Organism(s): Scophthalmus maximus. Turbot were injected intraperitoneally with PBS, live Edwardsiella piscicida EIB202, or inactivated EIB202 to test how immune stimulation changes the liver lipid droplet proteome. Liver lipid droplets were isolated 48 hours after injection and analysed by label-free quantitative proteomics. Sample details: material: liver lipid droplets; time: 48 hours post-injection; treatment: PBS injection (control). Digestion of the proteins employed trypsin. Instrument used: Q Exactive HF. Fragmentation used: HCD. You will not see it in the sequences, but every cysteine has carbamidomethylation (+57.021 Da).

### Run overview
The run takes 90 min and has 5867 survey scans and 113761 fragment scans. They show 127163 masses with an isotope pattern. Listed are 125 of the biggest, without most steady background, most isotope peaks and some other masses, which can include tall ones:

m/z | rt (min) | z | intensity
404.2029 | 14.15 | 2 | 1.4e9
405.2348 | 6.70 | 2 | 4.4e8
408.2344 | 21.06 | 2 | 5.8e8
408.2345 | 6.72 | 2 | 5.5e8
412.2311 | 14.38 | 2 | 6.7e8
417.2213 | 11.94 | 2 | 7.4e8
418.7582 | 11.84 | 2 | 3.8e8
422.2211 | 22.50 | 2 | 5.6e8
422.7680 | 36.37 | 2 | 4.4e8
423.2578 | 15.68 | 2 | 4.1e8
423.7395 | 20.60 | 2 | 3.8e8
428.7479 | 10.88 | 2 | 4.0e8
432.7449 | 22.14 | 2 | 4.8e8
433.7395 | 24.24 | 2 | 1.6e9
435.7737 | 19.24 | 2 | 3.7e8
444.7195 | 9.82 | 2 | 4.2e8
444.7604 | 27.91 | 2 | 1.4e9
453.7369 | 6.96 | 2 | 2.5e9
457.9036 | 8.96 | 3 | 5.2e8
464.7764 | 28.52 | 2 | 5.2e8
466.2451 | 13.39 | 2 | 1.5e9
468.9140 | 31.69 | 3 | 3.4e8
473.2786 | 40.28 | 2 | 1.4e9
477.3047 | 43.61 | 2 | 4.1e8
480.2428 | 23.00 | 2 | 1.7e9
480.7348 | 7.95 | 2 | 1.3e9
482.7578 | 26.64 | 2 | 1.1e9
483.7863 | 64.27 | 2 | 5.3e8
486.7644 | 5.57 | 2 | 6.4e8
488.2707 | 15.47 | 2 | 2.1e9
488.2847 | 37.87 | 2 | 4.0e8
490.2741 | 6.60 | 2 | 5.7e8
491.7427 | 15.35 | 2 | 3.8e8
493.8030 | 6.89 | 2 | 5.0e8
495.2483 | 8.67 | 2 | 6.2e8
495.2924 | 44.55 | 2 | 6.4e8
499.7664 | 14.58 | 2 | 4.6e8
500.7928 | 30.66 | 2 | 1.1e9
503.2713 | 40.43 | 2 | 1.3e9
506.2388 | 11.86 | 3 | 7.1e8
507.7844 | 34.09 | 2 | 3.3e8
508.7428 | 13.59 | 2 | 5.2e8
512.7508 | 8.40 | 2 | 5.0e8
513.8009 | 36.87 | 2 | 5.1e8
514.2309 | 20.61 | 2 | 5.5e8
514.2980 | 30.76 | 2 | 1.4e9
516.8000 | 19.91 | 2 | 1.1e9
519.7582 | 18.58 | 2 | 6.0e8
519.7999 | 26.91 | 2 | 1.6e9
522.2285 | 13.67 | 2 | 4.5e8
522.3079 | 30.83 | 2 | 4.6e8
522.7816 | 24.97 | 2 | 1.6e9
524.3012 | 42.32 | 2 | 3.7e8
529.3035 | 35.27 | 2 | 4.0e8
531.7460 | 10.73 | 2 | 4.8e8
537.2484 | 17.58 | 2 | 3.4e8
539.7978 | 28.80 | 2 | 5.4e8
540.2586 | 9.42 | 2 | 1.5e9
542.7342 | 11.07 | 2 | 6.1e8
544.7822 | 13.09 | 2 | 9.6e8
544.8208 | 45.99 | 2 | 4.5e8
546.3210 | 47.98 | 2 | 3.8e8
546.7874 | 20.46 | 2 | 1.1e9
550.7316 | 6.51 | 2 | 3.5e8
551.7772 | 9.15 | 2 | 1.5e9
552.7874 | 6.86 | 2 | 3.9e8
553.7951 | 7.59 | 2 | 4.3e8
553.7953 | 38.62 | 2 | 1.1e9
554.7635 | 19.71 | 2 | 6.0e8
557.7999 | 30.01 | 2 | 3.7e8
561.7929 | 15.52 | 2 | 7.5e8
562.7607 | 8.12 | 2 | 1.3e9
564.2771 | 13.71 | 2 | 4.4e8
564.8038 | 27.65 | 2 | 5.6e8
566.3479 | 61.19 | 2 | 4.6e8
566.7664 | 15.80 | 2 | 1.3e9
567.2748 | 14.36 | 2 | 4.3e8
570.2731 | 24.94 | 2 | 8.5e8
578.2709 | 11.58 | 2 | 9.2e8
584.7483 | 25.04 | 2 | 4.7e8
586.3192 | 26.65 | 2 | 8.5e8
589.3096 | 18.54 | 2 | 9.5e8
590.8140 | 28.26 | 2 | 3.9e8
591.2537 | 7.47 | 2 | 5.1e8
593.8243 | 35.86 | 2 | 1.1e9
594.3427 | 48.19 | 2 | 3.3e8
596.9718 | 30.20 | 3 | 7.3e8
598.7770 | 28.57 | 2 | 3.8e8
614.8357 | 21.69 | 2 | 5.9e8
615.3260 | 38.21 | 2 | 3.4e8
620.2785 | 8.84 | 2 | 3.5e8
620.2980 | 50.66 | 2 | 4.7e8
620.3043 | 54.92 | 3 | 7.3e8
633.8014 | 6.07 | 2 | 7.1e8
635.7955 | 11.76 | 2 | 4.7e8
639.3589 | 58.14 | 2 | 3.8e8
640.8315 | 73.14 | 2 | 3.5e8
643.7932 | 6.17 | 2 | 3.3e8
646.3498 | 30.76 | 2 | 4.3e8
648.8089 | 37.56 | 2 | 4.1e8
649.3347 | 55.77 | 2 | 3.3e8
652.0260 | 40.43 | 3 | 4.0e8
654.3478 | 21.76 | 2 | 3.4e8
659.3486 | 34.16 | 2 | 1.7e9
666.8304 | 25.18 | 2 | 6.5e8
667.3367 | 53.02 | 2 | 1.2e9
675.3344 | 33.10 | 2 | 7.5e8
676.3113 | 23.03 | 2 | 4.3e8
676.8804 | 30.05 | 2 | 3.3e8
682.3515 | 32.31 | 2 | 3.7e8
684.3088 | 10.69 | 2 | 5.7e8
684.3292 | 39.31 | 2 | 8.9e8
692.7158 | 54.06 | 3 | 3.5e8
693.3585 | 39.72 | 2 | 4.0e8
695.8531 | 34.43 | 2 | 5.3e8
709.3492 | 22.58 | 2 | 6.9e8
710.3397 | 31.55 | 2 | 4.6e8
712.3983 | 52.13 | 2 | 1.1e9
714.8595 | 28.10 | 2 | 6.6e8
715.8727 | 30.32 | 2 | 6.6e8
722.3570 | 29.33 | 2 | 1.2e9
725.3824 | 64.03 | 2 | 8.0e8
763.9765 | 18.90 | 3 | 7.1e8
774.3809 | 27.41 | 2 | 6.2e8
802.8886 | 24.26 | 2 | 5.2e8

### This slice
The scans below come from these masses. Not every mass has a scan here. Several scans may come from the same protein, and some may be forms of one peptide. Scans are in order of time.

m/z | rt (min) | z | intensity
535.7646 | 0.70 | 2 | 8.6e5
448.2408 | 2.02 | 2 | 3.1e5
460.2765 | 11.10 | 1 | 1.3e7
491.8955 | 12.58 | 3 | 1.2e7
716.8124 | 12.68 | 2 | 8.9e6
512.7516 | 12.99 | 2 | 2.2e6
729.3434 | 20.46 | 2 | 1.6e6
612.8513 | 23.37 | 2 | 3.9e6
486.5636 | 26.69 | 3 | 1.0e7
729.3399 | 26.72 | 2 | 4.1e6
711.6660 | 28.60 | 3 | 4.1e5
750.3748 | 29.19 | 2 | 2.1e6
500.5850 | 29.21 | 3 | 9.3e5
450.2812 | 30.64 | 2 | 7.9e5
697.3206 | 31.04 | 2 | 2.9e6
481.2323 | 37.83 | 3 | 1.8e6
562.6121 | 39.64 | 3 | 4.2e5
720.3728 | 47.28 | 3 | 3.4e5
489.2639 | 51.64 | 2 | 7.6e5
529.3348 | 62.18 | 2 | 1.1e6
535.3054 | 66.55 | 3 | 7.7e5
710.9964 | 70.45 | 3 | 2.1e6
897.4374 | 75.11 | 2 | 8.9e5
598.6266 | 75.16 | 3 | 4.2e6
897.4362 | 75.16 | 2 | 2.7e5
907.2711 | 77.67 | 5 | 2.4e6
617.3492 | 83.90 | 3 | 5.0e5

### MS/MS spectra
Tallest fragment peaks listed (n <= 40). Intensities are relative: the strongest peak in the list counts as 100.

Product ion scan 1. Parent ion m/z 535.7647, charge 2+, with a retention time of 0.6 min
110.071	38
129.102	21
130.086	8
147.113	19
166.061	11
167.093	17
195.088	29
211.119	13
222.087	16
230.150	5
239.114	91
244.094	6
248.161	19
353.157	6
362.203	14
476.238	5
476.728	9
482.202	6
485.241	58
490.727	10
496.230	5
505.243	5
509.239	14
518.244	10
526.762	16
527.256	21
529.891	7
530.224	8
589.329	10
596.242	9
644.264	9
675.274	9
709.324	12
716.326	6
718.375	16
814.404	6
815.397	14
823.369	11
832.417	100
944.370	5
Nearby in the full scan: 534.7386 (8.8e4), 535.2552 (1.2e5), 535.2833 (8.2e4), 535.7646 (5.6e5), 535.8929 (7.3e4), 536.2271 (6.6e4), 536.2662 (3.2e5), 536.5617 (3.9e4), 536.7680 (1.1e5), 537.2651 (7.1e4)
Annotated peaks: y(1)+ +K = 147.11, y(2)+ +T = 248.16, y(3)+ +N = 362.20, y(5)+ +NL = 589.33, y(6)+ +E = 718.38, y(7)+ +N = 832.42, y(8)++ +H = 485.24, b(2)+ +TH = 239.11, b(3)+ +N = 353.16, b(4)+ +E = 482.20, b(5)+ +N = 596.24, b(6)+ +L = 709.32, b(7)+ +N = 823.37, y(1)-H2O+ = 129.10, y(1)-NH3+ = 130.09, y(2)-H2O+ = 230.15, y(7)-H2O+ = 814.40, y(8)-H2O++ = 476.24, y(8)-NH3++ = 476.73, a(2)+ = 211.12, precursor-H2O++ = 526.76, precursor-NH3++ = 527.26, int. NE = 244.09, imm(H) = 110.07
Top candidate: THNENLNTK - 99%
Source protein: Large ribosomal subunit protein uL1 (SMAX5B_014754, A0A2U9C3H9)

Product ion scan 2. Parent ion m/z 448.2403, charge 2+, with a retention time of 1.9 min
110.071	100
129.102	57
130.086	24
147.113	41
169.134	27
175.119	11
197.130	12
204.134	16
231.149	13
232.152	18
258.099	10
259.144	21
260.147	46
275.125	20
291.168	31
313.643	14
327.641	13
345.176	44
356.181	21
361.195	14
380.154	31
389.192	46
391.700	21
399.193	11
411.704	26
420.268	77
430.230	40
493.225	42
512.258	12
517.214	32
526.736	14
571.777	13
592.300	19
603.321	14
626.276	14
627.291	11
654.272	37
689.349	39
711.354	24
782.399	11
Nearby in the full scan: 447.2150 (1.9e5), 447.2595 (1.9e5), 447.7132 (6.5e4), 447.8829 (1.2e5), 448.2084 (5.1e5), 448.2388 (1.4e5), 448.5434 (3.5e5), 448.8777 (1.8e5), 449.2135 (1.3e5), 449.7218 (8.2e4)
Annotated peaks: y(1)+ +R = 175.12, y(4)+ +HAE = 512.26, y(6)+ +AQ = 711.35, y(6)++ = 356.18, y(7)+ +A = 782.40, y(7)++ = 391.70, imm(H) = 110.07
Top candidate: LAAQHAER - 55%; alternatively something else - 45%
Source protein: Hexokinase-2 (hk2, A0A8D3DMP1), if the peptide is right

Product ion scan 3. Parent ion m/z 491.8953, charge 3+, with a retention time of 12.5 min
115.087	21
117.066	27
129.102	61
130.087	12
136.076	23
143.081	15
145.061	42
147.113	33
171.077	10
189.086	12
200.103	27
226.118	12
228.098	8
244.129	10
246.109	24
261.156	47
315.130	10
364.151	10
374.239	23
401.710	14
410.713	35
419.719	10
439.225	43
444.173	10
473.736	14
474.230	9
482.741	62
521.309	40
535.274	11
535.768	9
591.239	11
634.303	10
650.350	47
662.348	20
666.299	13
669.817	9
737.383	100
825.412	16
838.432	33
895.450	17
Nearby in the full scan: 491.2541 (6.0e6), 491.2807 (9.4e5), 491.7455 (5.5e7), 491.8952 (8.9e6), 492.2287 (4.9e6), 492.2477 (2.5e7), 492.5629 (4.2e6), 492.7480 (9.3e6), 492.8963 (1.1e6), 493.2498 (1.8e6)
Annotated peaks: y(1)+ +K = 147.11, y(9)++ = 535.27, y(11)++ +DM(ox) = 666.30, b(2)+ +AA = 143.08, y(1)-H2O+ = 129.10, y(1)-NH3+ = 130.09, y(11)-CH4SO++ = 634.30, a(2)+ = 115.09
Top candidate: AADM(ox)PHM(ox)DIEALK - 90%
Source protein: Large ribosomal subunit protein uL1 (SMAX5B_014754, A0A2U9C3H9)
Further peaks fit a co-eluting peptide: SGTSEFLNK, charge 2, m/z 491.75; its peaks: b(2)+ = 145.06, b(3)+ = 246.11, y(2)+ = 261.16, y(3)+ = 374.24, y(4)+ = 521.31, y(5)+ = 650.35, y(6)+ = 737.38, y(7)+ = 838.43, y(8)+ = 895.45

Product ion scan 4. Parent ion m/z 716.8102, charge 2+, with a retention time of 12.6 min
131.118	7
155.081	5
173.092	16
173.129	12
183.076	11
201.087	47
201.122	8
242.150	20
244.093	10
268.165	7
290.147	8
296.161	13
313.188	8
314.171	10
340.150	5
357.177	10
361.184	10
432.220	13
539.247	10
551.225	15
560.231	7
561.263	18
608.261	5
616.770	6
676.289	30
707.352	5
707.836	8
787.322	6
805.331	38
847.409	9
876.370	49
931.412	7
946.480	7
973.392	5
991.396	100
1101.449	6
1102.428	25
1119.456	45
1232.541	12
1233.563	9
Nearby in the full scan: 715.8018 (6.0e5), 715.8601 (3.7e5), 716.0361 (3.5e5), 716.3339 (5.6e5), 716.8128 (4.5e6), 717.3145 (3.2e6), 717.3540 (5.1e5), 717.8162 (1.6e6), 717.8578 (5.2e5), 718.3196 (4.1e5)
Annotated peaks: y(2)+ +RD = 290.15, y(3)+ +A = 361.18, y(4)+ +A = 432.22, y(5)+ +E = 561.26, y(6)+ +D = 676.29, y(7)+ +E = 805.33, y(8)+ +A = 876.37, y(9)+ +D = 991.40, y(10)+ +Q = 1119.46, y(10)++ = 560.23, y(11)+ +L = 1232.54, y(11)++ = 616.77, b(2)+ +EA = 201.09, b(3)+ +L = 314.17, y(7)-H2O+ = 787.32, y(9)-H2O+ = 973.39, y(10)-H2O+ = 1101.45, y(10)-NH3+ = 1102.43, y(10)-H2O++ = 551.23, y(11)-NH3++ = 608.26, b(2)-H2O+ = 183.08, b(3)-H2O+ = 296.16, b(5)-H2O+ = 539.25, a(2)+ = 173.09, int. LQ = 242.15, int. QD = 244.09, int. ALQ = 313.19, int. LQD = 357.18
Top candidate: EALQDAEDEAARD - 99%
Source protein: 14-3-3 protein epsilon (SMAX5B_021517, A0A2U9B7C6)

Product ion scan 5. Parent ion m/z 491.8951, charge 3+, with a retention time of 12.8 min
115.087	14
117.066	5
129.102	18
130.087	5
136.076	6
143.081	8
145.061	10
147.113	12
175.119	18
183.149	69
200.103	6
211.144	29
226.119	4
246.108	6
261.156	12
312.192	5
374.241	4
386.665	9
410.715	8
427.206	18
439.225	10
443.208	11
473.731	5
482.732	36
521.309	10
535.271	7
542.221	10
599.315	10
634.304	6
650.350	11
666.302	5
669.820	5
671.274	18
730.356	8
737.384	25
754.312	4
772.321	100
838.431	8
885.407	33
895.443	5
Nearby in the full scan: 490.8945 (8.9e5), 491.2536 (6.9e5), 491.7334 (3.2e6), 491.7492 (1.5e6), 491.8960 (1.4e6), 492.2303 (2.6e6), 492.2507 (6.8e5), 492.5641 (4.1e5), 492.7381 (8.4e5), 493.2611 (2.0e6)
The same precursor as scan 3 and at about the same time. Recurring here: that scan's b(2)+, y(1)+, y(9)++ and y(11)++.
Annotated peaks: y(1)+ +K = 147.11, y(9)++ = 535.27, y(11)++ +DM(ox) = 666.30, b(2)+ +AA = 143.08, y(1)-H2O+ = 129.10, y(1)-NH3+ = 130.09, y(11)-CH4SO++ = 634.30, a(2)+ = 115.09
Top candidate: AADM(ox)PHM(ox)DIEALK - 90%
Source protein: Large ribosomal subunit protein uL1 (SMAX5B_014754, A0A2U9C3H9)
Further peaks fit a co-eluting peptide: SGTSEFLNK, charge 2, m/z 491.75; its peaks: b(2)+ = 145.06, b(3)+ = 246.11, y(2)+ = 261.16, y(3)+ = 374.24, y(4)+ = 521.31, y(5)+ = 650.35, y(6)+ = 737.38, y(7)+ = 838.43

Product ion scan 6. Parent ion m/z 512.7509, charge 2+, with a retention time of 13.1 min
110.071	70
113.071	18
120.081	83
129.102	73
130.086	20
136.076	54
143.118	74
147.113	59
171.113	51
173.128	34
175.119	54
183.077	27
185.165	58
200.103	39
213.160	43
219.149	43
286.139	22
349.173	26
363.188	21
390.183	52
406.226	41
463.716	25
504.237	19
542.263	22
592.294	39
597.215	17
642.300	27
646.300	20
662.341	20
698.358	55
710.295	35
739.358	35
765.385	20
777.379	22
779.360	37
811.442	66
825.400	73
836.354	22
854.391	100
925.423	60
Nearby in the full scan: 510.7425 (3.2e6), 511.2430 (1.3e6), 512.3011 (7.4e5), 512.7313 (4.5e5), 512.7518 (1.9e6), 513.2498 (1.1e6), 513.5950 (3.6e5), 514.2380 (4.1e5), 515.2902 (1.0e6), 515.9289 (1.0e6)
Annotated peaks: y(1)+ +K = 147.11, y(3)+ +SD = 349.17, y(6)+ +SGV = 592.29, y(7)+ +F = 739.36, y(8)+ +D = 854.39, y(9)+ +A = 925.42, b(2)+ +VA = 171.11, b(3)+ +D = 286.14, y(1)-H2O+ = 129.10, y(1)-NH3+ = 130.09, a(2)+ = 143.12, precursor-NH3++ = 504.24, imm(F) = 120.08
Top candidate: VADFSGVSDK - 99%
Source protein: Serpin domain-containing protein (F2P81_009589, A0A6A4T1Z7)

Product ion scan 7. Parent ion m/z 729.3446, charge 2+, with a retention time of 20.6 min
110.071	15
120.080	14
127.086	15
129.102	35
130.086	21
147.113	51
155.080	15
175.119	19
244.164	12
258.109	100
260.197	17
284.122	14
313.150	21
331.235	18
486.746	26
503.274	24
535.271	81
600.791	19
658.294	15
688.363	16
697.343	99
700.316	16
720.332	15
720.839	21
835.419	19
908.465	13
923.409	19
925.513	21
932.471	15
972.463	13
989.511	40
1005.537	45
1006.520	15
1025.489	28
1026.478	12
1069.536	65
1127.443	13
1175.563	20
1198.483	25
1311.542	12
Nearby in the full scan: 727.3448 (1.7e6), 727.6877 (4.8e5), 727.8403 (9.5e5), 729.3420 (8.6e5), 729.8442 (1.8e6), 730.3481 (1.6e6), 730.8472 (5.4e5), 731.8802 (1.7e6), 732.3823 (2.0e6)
Annotated peaks: y(1)+ +K = 147.11, y(2)+ +L = 260.20, y(3)+ +A = 331.24, y(7)+ = 835.42, y(8)++ +H = 486.75, y(9)+ +P = 1069.54, y(9)++ = 535.27, y(10)++ +M = 600.79, b(3)+ +AAD = 258.11, b(10)+ = 1127.44, b(11)+ +A = 1198.48, y(1)-H2O+ = 129.10, y(1)-NH3+ = 130.09, y(9)-CH4SO+ = 1005.54, y(9)-CH4SO++ = 503.27, precursor-CH4SO++ = 697.34, precursor-H2O++ = 720.33, imm(H) = 110.07, precursor-H2O++ M+1 = 720.84
Top candidate: AADMPHM(ox)DIEALK - 99%
Source protein: Large ribosomal subunit protein uL1 (SMAX5B_014754, A0A2U9C3H9)

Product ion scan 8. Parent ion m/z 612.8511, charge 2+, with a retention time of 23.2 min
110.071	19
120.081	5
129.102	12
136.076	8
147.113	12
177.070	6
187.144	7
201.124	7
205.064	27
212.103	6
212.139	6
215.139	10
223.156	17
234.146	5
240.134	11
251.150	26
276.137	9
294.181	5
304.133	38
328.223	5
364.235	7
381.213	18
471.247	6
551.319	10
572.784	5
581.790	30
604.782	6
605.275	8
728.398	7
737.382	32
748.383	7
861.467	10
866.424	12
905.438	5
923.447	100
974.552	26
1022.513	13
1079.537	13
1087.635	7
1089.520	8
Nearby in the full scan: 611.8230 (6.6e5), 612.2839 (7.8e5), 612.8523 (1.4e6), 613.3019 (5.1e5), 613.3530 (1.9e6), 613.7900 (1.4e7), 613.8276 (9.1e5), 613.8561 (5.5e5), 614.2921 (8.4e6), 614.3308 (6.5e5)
Annotated peaks: y(1)+ +K = 147.11, y(2)+ +S = 234.15, y(8)+ = 748.38, y(9)+ +L = 861.47, y(10)+ +I = 974.55, y(11)+ +L = 1087.64, b(2)+ +HL = 251.15, b(3)+ +I = 364.24, y(1)-H2O+ = 129.10, a(2)+ = 223.16, imm(H) = 110.07
Top candidate: HLILSAVAGESK - 99%
Source protein: 14-3-3 protein epsilon (SMAX5B_021517, A0A2U9B7C6)
Further peaks fit a co-eluting peptide: M(ox)GVGEGEGISFK, charge 2, m/z 613.79; its peaks: b(2)+ = 205.06, y(2)+ = 294.18, b(3)+ = 304.13, y(3)+ = 381.21, y(5)+ = 551.32, y(7)+ = 737.38, y(8)+ = 866.42, y(9)+ = 923.45, y(10)+ = 1022.51, y(11)+ = 1079.54

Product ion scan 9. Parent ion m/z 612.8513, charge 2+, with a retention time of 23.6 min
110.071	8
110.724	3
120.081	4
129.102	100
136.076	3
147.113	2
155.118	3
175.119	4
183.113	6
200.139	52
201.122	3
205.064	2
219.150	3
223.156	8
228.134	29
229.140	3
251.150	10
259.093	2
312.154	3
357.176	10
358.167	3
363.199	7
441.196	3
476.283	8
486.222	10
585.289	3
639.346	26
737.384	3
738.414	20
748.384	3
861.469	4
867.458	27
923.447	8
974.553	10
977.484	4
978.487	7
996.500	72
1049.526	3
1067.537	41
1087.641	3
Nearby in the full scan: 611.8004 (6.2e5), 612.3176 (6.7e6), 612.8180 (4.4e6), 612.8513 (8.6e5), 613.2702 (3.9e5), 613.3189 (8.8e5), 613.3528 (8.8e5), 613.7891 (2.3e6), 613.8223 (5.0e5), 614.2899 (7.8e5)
Same precursor as scan 8 and at about the same time. The peaks in common include scan 8's b(2)+, y(1)+, y(8)+, y(9)+, y(10)+ and y(11)+.
Annotated peaks: y(1)+ +K = 147.11, y(8)+ = 748.38, y(9)+ +L = 861.47, y(10)+ +I = 974.55, y(11)+ +L = 1087.64, b(2)+ +HL = 251.15, y(1)-H2O+ = 129.10, a(2)+ = 223.16, imm(H) = 110.07
Top candidate: HLILSAVAGESK - 90%
Source protein: 14-3-3 protein epsilon (SMAX5B_021517, A0A2U9B7C6)

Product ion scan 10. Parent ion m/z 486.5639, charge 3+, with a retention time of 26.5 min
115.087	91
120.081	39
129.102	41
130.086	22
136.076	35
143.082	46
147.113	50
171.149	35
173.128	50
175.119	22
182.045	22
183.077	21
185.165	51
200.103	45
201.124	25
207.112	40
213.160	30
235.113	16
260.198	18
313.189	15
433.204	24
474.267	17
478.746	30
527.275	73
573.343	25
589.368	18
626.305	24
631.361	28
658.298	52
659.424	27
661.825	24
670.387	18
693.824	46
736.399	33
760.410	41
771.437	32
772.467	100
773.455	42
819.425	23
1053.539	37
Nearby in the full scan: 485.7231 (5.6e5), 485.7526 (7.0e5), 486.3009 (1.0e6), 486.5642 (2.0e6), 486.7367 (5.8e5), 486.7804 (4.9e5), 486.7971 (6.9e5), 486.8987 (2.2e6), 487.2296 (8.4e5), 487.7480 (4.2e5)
Compared with scan 5, the neutral mass is about 15.99 Da lighter. Recurring here: that scan's b(2)+ and y(1)+. Shifted by that mass, divided by the ion's charge: scan 5's y(9)++ to 527.28, y(11)++ to 658.30.
Annotated peaks: y(1)+ +K = 147.11, y(2)+ +L = 260.20, y(7)+ = 819.43, y(8)++ +H = 478.75, y(9)+ +P = 1053.54, y(9)++ = 527.28, y(11)++ +DM(ox) = 658.30, y(12)++ +A = 693.82, b(2)+ +AA = 143.08, y(1)-H2O+ = 129.10, y(1)-NH3+ = 130.09, y(11)-CH4SO++ = 626.31, y(12)-CH4SO++ = 661.83, a(2)+ = 115.09
Top candidate: AADM(ox)PHMDIEALK - 99%
Source protein: Large ribosomal subunit protein uL1 (SMAX5B_014754, A0A2U9C3H9)

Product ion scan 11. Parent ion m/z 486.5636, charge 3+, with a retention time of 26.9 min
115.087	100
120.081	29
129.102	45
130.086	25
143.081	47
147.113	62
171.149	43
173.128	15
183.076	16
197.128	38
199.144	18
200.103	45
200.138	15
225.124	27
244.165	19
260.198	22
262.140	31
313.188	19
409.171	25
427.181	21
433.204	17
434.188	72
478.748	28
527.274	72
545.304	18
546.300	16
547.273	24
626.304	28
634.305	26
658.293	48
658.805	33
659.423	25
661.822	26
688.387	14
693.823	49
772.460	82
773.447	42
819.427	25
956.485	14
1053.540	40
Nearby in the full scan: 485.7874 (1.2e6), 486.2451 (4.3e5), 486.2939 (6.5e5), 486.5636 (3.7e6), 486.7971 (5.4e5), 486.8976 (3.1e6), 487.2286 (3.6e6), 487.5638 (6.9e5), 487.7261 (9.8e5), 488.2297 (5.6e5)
The same precursor as scan 10 and at about the same time. Shared peaks include scan 10's b(2)+, y(1)+, y(2)+, y(7)+, y(8)++, y(9)+, y(9)++ and y(12)++.
Annotated peaks: y(1)+ +K = 147.11, y(2)+ +L = 260.20, y(6)+ = 688.39, y(7)+ +M = 819.43, y(8)+ +H = 956.49, y(8)++ = 478.75, y(9)+ +P = 1053.54, y(9)++ = 527.27, y(12)++ +ADM(ox) = 693.82, b(2)+ +AA = 143.08, y(1)-H2O+ = 129.10, y(1)-NH3+ = 130.09, y(12)-CH4SO++ = 661.82, a(2)+ = 115.09
Top candidate: AADM(ox)PHMDIEALK - 99%
Source protein: Large ribosomal subunit protein uL1 (SMAX5B_014754, A0A2U9C3H9)

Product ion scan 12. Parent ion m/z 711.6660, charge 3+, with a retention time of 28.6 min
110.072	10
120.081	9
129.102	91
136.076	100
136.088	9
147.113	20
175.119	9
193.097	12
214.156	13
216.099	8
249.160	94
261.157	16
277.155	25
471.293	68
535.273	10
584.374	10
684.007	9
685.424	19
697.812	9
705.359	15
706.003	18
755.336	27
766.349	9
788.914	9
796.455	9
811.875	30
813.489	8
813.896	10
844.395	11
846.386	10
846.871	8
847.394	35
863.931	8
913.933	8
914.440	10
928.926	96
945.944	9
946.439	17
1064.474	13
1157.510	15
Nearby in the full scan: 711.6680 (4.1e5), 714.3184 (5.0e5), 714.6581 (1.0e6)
Annotated peaks: y(1)+ +K = 147.11, y(5)+ = 535.27, y(10)+ = 1064.47, y(13)++ +SDK = 697.81, y(14)++ +D = 755.34, y(15)++ +I = 811.88, y(16)++ +A = 847.39, y(17)++ +Y = 928.93, b(2)+ +YI = 277.16, y(1)-H2O+ = 129.10, a(2)+ = 249.16, imm(Y) = 136.08
Top candidate: YIYAIDSDKDDEGLTSAEK - 90%
Source protein: Hexokinase-2 (hk2, A0A8D3DMP1)
Further peaks fit a co-eluting peptide: GYKPPDEGPSEYQTIPLNK, charge 3, m/z 711.69; its peaks: y(2)+ = 261.16, y(4)+ = 471.29, y(5)+ = 584.37, y(6)+ = 685.42, y(7)+ = 813.49, b(11)+ = 1157.51

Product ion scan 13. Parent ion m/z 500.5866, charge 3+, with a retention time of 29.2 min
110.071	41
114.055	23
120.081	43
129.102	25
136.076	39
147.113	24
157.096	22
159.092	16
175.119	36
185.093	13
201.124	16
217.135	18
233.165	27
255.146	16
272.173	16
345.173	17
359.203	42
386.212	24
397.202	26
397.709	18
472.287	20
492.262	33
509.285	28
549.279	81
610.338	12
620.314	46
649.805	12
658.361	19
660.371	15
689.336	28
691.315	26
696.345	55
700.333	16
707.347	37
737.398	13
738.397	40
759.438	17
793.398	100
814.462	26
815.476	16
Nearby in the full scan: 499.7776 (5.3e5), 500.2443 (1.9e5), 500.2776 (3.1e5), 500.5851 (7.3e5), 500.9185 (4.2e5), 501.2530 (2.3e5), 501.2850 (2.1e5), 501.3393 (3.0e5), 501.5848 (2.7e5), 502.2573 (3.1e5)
Annotated peaks: y(1)+ +R = 175.12, y(2)+ +P = 272.17, y(3)+ +N = 386.21, y(4)+ +Y = 549.28, y(5)+ +F = 696.35, y(6)+ +P = 793.40, y(6)++ = 397.20, b(1)+ +(ac)-A = 114.06, b(4)+ +LHQ = 492.26, b(5)+ +Q = 620.31, b(6)+ +S = 707.35, y(2)-NH3+ = 255.15, b(6)-H2O+ = 689.34, b(6)-H2O++ = 345.17, int. SP-CO = 157.10, int. SP = 185.09, imm(H) = 110.07, imm(F) = 120.08, imm(Y) = 136.08
Top candidate: (ac)-ALHQQSPFYNPR - 99%
Source protein: Galectin (LOC118299619, A0A8D3BM26)

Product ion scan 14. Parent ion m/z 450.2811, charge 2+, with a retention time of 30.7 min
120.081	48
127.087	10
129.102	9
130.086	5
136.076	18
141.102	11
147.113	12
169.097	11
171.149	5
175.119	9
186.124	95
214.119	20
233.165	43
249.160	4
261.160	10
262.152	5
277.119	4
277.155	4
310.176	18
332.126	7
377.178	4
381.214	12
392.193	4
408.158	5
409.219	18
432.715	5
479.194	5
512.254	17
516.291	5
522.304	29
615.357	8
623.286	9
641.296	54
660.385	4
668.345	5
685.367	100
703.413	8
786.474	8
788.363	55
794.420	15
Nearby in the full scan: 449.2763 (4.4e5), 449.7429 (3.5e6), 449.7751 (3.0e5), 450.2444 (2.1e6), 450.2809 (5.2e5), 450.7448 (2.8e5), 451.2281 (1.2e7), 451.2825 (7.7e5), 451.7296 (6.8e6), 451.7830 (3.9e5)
Annotated peaks: y(1)+ +K = 147.11, y(7)+ = 786.47, y(1)-H2O+ = 129.10, y(1)-NH3+ = 130.09
Top candidate: LDQGILLK - 85%; alternatively something else - 15%
Source protein: Hexokinase-2 (hk2, A0A8D3DMP1)
Further peaks fit a co-eluting peptide: LFEMAYK, charge 2, m/z 451.23; its peaks: b(2)+ = 261.16, y(2)+ = 310.18, y(3)+ = 381.21, y(4)+ = 512.25, y(5)+ = 641.30, y(6)+ = 788.36

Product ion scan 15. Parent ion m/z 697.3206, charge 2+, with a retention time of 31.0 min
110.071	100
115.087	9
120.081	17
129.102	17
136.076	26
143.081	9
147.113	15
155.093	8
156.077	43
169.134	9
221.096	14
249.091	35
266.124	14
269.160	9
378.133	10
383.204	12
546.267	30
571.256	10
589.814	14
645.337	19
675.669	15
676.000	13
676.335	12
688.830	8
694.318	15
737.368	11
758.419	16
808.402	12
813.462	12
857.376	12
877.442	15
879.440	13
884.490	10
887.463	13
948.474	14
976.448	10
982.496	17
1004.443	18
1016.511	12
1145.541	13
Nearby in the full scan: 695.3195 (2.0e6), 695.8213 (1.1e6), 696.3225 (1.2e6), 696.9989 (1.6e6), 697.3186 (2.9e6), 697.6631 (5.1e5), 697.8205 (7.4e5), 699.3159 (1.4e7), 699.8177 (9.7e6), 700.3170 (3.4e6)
Annotated peaks: y(1)+ +H = 156.08, y(2)+ +I = 269.16, y(3)+ +N = 383.20, y(4)+ +Y = 546.27, y(5)+ +V = 645.34, y(6)+ +L = 758.42, y(7)+ +E = 887.46, y(8)+ +E = 1016.51, y(9)+ +E = 1145.54, b(2)+ +M(ox)T = 249.09, b(3)+ +E = 378.13, a(2)+ = 221.10, imm(H) = 110.07, imm(Y) = 136.08
Top candidate: M(ox)TEEELVYNIH - 99%
Source protein: Large ribosomal subunit protein uL1 (SMAX5B_014754, A0A2U9C3H9)

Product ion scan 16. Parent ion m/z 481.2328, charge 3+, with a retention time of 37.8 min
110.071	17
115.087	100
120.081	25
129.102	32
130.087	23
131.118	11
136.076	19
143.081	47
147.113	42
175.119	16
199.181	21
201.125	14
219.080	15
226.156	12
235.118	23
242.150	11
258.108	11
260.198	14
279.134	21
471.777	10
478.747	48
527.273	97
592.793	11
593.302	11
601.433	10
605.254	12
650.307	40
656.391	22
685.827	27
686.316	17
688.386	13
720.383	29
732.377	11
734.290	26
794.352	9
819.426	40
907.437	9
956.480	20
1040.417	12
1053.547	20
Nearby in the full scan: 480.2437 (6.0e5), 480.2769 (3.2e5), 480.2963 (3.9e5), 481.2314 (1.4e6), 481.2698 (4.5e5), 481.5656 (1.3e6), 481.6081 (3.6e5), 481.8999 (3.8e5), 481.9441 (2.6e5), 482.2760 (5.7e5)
Against scan 11, this peptide measures about 15.99 Da lighter. The peaks in common include scan 11's y(1)+, y(2)+, y(6)+, y(7)+, y(8)+, y(8)++, y(9)+ and y(9)++. Shifted by that mass, divided by the ion's charge: scan 11's y(12)++ to 685.83.
Annotated peaks: y(1)+ +K = 147.11, y(2)+ +L = 260.20, y(6)+ = 688.39, y(7)+ +M = 819.43, y(8)+ +H = 956.48, y(8)++ = 478.75, y(9)+ +P = 1053.55, y(9)++ = 527.27, y(10)++ +M = 592.79, y(11)++ +D = 650.31, y(12)++ +A = 685.83, b(2)+ +AA = 143.08, b(3)+ +D = 258.11, y(1)-H2O+ = 129.10, y(1)-NH3+ = 130.09, b(6)-H2O+ = 605.25, a(2)+ = 115.09, int. PH = 235.12, imm(H) = 110.07
Top candidate: AADMPHMDIEALK - 99%
Source protein: Large ribosomal subunit protein uL1 (SMAX5B_014754, A0A2U9C3H9)

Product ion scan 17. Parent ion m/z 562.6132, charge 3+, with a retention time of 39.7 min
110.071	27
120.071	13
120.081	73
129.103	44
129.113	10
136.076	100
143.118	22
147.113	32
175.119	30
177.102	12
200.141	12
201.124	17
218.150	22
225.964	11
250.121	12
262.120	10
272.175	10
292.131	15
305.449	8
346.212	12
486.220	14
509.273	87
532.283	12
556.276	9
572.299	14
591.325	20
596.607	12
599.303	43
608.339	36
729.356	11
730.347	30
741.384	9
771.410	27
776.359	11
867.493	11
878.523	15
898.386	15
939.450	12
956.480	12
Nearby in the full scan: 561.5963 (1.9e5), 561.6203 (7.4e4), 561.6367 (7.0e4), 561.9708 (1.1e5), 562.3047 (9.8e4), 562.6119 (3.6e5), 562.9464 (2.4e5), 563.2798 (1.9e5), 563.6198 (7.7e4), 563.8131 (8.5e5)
Annotated peaks: y(1)+ +K = 147.11, y(2)+ +A = 218.15, y(3)+ +Q = 346.21, y(4)+ +Y = 509.27, y(5)+ +V = 608.34, y(6)+ +Y = 771.41, y(8)+ +AN = 956.48, b(4)+ = 486.22, b(5)+ +I = 599.30, b(6)+ +M = 730.35, y(1)-H2O+ = 129.10, y(2)-H2O+ = 200.14, y(2)-NH3+ = 201.12, y(8)-NH3+ = 939.45, b(8)-NH3+ = 898.39, int. YQ = 292.13, imm(Y) = 136.08
Top candidate: (ac)-ADKEIMANYVYQAK - 99%
Source protein: 14-3-3 protein epsilon (SMAX5B_021517, A0A2U9B7C6)

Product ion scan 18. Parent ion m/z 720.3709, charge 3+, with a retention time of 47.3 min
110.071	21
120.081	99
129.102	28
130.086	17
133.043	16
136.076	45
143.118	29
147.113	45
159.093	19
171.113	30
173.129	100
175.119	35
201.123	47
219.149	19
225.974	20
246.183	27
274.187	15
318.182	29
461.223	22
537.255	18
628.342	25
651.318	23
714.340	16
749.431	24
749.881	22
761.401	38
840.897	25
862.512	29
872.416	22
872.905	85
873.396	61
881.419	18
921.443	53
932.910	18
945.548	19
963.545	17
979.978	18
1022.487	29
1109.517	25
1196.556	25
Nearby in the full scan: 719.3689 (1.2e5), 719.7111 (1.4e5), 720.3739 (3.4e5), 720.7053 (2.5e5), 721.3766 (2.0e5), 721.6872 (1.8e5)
Annotated peaks: y(1)+ +K = 147.11, y(2)+ +V = 246.18, y(3)++ +V = 173.13, y(7)+ = 761.40, y(8)+ +C = 921.44, y(8)++ = 461.22, y(9)+ +T = 1022.49, y(10)+ +S = 1109.52, y(11)+ +S = 1196.56, y(18)++ = 979.98, b(2)+ +SI = 201.12, b(7)+ = 749.43, b(8)+ +L = 862.51, b(9)+ +T = 963.55, y(1)-H2O+ = 129.10, y(1)-NH3+ = 130.09, b(9)-H2O+ = 945.55, int. LG-CO = 143.12, int. LG = 171.11, imm(H) = 110.07, imm(C(cam)) = 133.04
Top candidate: SILQHLGLTSSTCDDSVVVK - 99%
Source protein: Hexokinase-2 (hk2, A0A8D3DMP1)

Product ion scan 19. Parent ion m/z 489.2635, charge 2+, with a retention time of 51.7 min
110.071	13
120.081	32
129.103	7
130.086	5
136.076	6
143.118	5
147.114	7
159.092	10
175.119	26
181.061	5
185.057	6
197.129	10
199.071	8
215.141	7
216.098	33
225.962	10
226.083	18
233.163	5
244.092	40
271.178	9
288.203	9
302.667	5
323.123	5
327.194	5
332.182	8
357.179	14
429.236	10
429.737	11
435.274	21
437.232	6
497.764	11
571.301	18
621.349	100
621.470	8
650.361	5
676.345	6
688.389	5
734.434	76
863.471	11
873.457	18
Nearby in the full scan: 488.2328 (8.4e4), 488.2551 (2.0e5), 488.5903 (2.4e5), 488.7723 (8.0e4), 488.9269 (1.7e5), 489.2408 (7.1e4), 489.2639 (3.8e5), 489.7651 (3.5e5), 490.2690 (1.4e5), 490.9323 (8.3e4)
Annotated peaks: y(1)+ +R = 175.12, y(2)+ +I = 288.20, y(3)+ +F = 435.27, y(4)+ +W = 621.35, y(5)+ +I = 734.43, y(6)+ +E = 863.47, b(2)+ +NE = 244.09, b(3)+ +I = 357.18, y(2)-NH3+ = 271.18, y(4)-NH3++ = 302.67, b(2)-H2O+ = 226.08, a(2)+ = 216.10, imm(F) = 120.08, imm(W) = 159.09
Top candidate: NEIWFIR - 99%
Source protein: Putative heme-binding protein 1-like (soul4, A0A2U9BNA8)

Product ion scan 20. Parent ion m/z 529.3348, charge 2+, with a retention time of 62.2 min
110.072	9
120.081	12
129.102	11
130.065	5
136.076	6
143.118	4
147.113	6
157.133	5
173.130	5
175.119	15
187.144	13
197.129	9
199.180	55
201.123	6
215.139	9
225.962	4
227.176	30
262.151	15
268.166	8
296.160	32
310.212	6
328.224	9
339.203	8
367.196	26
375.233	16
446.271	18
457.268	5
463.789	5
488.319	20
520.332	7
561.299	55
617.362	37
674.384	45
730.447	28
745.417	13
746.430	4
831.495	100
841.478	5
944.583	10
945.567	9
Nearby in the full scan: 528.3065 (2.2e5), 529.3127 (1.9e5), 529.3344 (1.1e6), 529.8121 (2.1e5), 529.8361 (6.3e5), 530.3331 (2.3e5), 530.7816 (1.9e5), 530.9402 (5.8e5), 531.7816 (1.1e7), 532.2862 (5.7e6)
Annotated peaks: y(1)+ +R = 175.12, y(2)+ +S = 262.15, y(3)+ +L = 375.23, y(4)+ +L = 488.32, y(5)+ +E = 617.36, y(6)+ +L = 730.45, y(7)+ +T = 831.50, y(8)+ +L = 944.58, b(2)+ +LL = 227.18, b(3)+ +T = 328.22, y(8)-H2O++ = 463.79, b(3)-H2O+ = 310.21, a(2)+ = 199.18, precursor-H2O++ = 520.33, int. LS-CO = 173.13, int. LT-CO = 187.14, int. LT-H2O = 197.13, int. LS = 201.12, int. LT = 215.14, int. LTLE = 457.27
Top candidate: LLTLELLSR - 99%
Source protein: Serpin domain-containing protein (F2P81_009589, A0A6A4T1Z7)

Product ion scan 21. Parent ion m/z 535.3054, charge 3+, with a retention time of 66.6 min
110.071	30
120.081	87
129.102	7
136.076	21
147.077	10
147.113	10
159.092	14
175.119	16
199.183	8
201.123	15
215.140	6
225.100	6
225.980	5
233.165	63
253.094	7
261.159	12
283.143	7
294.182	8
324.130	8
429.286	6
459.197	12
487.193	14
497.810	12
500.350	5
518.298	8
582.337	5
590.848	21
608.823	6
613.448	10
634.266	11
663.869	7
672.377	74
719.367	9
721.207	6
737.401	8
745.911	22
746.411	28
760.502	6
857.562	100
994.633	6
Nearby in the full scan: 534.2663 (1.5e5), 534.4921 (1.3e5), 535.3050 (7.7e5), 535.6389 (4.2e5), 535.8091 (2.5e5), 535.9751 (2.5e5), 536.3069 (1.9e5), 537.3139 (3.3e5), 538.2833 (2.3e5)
Annotated peaks: y(1)+ +R = 175.12, y(4)+ +ILV = 500.35, y(5)+ +I = 613.45, y(6)+ +F = 760.50, y(7)+ +P = 857.56, y(7)++ = 429.29, y(8)+ +H = 994.63, y(8)++ = 497.81, y(10)++ +AD = 590.85, y(11)++ +Y = 672.38, y(12)++ +F = 745.91, b(2)+ +LF = 261.16, y(10)-NH3++ = 582.34, y(11)-NH3++ = 663.87, y(12)-NH3++ = 737.40, a(2)+ = 233.17, int. DH-CO = 225.10, int. DH = 253.09, int. ADH = 324.13, int. YADH = 487.19, imm(H) = 110.07, imm(F) = 120.08, imm(Y) = 136.08, y(12)++ M+1 = 746.41
Top candidate: LFYADHPFIILVR - 99%
Source protein: Serpin domain-containing protein (F2P81_009589, A0A6A4T1Z7)

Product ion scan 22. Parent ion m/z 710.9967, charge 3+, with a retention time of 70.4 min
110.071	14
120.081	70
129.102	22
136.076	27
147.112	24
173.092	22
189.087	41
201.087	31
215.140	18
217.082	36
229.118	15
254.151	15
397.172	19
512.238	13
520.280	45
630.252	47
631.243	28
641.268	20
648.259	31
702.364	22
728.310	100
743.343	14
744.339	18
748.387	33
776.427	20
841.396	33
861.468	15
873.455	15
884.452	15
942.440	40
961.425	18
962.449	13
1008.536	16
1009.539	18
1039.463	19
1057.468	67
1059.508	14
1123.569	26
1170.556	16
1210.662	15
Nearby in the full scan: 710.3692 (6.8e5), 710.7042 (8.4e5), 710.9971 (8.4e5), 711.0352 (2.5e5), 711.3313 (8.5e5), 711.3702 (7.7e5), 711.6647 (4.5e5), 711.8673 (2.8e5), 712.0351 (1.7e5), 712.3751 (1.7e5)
Annotated peaks: y(1)+ +K = 147.11, y(4)+ +DSY = 512.24, y(6)+ +SE = 728.31, y(7)+ +L = 841.40, y(8)+ +T = 942.44, y(9)+ +D = 1057.47, y(10)+ +L = 1170.56, b(2)+ +EA = 201.09, b(6)+ = 648.26, b(9)+ +IAE = 961.43, y(1)-H2O+ = 129.10, y(9)-H2O+ = 1039.46, b(6)-H2O+ = 630.25, b(6)-NH3+ = 631.24, b(7)-H2O+ = 743.34, a(2)+ = 173.09, int. DT-CO = 189.09, int. TL = 215.14, int. DT = 217.08, int. LD = 229.12, imm(F) = 120.08, imm(Y) = 136.08
Top candidate: EAFDNAIAELDTLSEDSYK - 99%
Source protein: 14-3-3 protein epsilon (SMAX5B_021517, A0A2U9B7C6)

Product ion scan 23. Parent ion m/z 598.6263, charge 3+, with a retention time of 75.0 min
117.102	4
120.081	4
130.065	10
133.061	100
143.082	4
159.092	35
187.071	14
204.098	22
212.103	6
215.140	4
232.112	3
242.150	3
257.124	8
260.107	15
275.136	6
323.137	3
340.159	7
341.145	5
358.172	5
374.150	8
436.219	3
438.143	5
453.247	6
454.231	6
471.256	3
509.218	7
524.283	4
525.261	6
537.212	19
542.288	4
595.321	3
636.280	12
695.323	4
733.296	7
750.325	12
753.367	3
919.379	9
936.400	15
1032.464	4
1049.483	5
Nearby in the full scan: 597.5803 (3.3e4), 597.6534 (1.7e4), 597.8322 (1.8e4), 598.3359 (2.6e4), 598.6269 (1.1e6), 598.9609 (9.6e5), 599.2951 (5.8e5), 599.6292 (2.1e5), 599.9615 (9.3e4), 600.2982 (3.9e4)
Annotated peaks: y(1)+ +N = 133.06, y(2)+ +A = 204.10, y(3)+ +A = 275.14, b(2)+ +VC = 260.11, b(3)+ +N = 374.15, b(4)+ +Y = 537.21, b(5)+ +V = 636.28, b(6)+ +N = 750.33, b(7)+ +W = 936.40, b(8)+ +I = 1049.48, y(2)-NH3+ = 187.07, y(3)-H2O+ = 257.12, y(5)-H2O+ = 471.26, b(6)-NH3+ = 733.30, b(7)-NH3+ = 919.38, b(8)-NH3+ = 1032.46, a(2)+ = 232.11, a(4)+ = 509.22, int. AA = 143.08, int. TI = 215.14, int. IQ = 242.15, int. QQT-H2O = 340.16, int. QQT = 358.17, int. CNY = 438.14, imm(W) = 159.09
Top candidate: VCNYVNWIQQTIAAN - 99%
Source protein: Trypsin (P00761, Sus scrofa), a common contaminant

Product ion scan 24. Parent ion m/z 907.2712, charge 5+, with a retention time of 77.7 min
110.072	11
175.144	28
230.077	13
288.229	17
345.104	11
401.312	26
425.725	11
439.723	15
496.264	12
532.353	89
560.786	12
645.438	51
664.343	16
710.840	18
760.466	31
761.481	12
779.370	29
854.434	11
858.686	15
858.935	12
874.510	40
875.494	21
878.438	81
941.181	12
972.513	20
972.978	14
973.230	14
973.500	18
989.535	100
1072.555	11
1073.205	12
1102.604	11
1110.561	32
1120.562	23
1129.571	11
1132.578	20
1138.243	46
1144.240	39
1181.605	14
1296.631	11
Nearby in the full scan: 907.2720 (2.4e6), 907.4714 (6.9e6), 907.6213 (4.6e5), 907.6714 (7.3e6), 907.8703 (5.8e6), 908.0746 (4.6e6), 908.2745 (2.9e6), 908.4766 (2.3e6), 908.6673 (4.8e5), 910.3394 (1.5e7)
Annotated peaks: no ion series assigned
Top candidate: no reliable match

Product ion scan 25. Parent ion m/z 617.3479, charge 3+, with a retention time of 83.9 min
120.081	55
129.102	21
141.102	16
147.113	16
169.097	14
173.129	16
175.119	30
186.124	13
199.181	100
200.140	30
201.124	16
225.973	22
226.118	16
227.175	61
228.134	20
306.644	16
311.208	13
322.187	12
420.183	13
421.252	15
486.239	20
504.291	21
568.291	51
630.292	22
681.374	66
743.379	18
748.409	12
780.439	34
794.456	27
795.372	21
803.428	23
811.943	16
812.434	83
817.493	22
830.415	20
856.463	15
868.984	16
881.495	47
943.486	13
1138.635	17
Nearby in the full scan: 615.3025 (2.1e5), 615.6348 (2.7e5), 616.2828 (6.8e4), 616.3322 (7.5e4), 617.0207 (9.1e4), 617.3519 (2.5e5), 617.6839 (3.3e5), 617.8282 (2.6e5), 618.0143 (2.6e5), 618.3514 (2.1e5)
Annotated peaks: y(1)+ +R = 175.12, y(2)+ +F = 322.19, y(3)+ +V = 421.25, y(4)+ +M(ox) = 568.29, y(5)+ +L = 681.37, y(6)+ +L = 794.46, y(7)+ +S = 881.50, y(10)+ +SGL = 1138.64, y(15)++ = 812.43, y(16)++ +L = 868.98, b(2)+ +IL = 227.18, b(9)+ = 856.46, y(4)-CH4SO+ = 504.29, y(7)-CH4SO+ = 817.49, y(15)-CH4SO++ = 780.44, y(15)-H2O++ = 803.43, a(2)+ = 199.18, int. PA-CO = 141.10, int. PA = 169.10, int. LS-CO = 173.13, int. LS = 201.12, int. PAG = 226.12, int. PAGIM(ox) = 486.24, imm(F) = 120.08
Top candidate: ILPAGIM(ox)SGLSLLM(ox)VFR - 99%
Source protein: Transmembrane protein 14A (TMEM14A, A0A8D3D363)

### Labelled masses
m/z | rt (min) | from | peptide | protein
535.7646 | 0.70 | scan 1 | THNENLNTK | Large ribosomal subunit protein uL1 (A0A2U9C3H9)
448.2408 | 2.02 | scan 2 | LAAQHAER (uncertain) | hk2, if the peptide is right
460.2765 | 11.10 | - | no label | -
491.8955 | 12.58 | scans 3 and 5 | AADM(ox)PHM(ox)DIEALK | Large ribosomal subunit protein uL1 (A0A2U9C3H9)
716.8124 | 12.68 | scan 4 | EALQDAEDEAARD | 14-3-3 protein epsilon (A0A2U9B7C6)
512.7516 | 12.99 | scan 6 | VADFSGVSDK | Serpin domain-containing protein (A0A6A4T1Z7)
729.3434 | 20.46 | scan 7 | AADMPHM(ox)DIEALK | Large ribosomal subunit protein uL1 (A0A2U9C3H9)
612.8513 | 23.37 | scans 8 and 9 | HLILSAVAGESK | 14-3-3 protein epsilon (A0A2U9B7C6)
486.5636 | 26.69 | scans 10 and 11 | AADM(ox)PHMDIEALK | Large ribosomal subunit protein uL1 (A0A2U9C3H9)
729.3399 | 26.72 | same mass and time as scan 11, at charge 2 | AADM(ox)PHMDIEALK | Large ribosomal subunit protein uL1 (A0A2U9C3H9)
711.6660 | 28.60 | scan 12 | YIYAIDSDKDDEGLTSAEK | hk2
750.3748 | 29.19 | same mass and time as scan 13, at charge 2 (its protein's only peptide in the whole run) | (ac)-ALHQQSPFYNPR | Galectin (A0A8D3BM26) (rests on one peptide)
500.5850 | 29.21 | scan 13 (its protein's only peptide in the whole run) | (ac)-ALHQQSPFYNPR | Galectin (A0A8D3BM26) (rests on one peptide)
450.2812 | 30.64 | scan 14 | LDQGILLK | hk2
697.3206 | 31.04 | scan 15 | M(ox)TEEELVYNIH | Large ribosomal subunit protein uL1 (A0A2U9C3H9)
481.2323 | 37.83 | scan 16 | AADMPHMDIEALK | Large ribosomal subunit protein uL1 (A0A2U9C3H9)
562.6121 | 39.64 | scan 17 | (ac)-ADKEIMANYVYQAK | 14-3-3 protein epsilon (A0A2U9B7C6)
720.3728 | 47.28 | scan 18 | SILQHLGLTSSTCDDSVVVK | hk2
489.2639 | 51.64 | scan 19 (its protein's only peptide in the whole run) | NEIWFIR | soul4 (rests on one peptide)
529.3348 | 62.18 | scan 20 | LLTLELLSR | Serpin domain-containing protein (A0A6A4T1Z7)
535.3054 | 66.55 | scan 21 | LFYADHPFIILVR | Serpin domain-containing protein (A0A6A4T1Z7)
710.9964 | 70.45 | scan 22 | EAFDNAIAELDTLSEDSYK | 14-3-3 protein epsilon (A0A2U9B7C6)
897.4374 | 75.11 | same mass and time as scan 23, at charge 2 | VCNYVNWIQQTIAAN | Trypsin (P00761) of Sus scrofa, a contaminant
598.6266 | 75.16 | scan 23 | VCNYVNWIQQTIAAN | Trypsin (P00761) of Sus scrofa, a contaminant
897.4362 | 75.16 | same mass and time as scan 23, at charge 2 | VCNYVNWIQQTIAAN | Trypsin (P00761) of Sus scrofa, a contaminant
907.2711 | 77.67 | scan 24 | no label | -
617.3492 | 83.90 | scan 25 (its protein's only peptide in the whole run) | ILPAGIM(ox)SGLSLLM(ox)VFR | TMEM14A (rests on one peptide)

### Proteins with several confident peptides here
- Scans 1, 3, 5, 7, 10, 11, 15 and 16: 3 peptides of Large ribosomal subunit protein uL1 (SMAX5B_014754, A0A2U9C3H9). These scans cover residues 609-621, 669-677 and 704-714 of its 747 residues.
- Scans 4, 8, 9, 17 and 22: 4 peptides of 14-3-3 protein epsilon (SMAX5B_021517, A0A2U9B7C6). These scans cover residues 2-15, 110-121, 200-218 and 248-260 of its 260 residues.
- Scans 6, 20 and 21: 3 peptides of Serpin domain-containing protein (F2P81_009589, A0A6A4T1Z7). These scans cover residues 371-379, 421-430 and 469-481 of its 506 residues.
- Scans 12, 14 and 18: 3 peptides of Hexokinase-2 (hk2, A0A8D3DMP1). These scans cover residues 338-356, 613-620 and 821-840 of its 937 residues. Scan 2 may belong here too.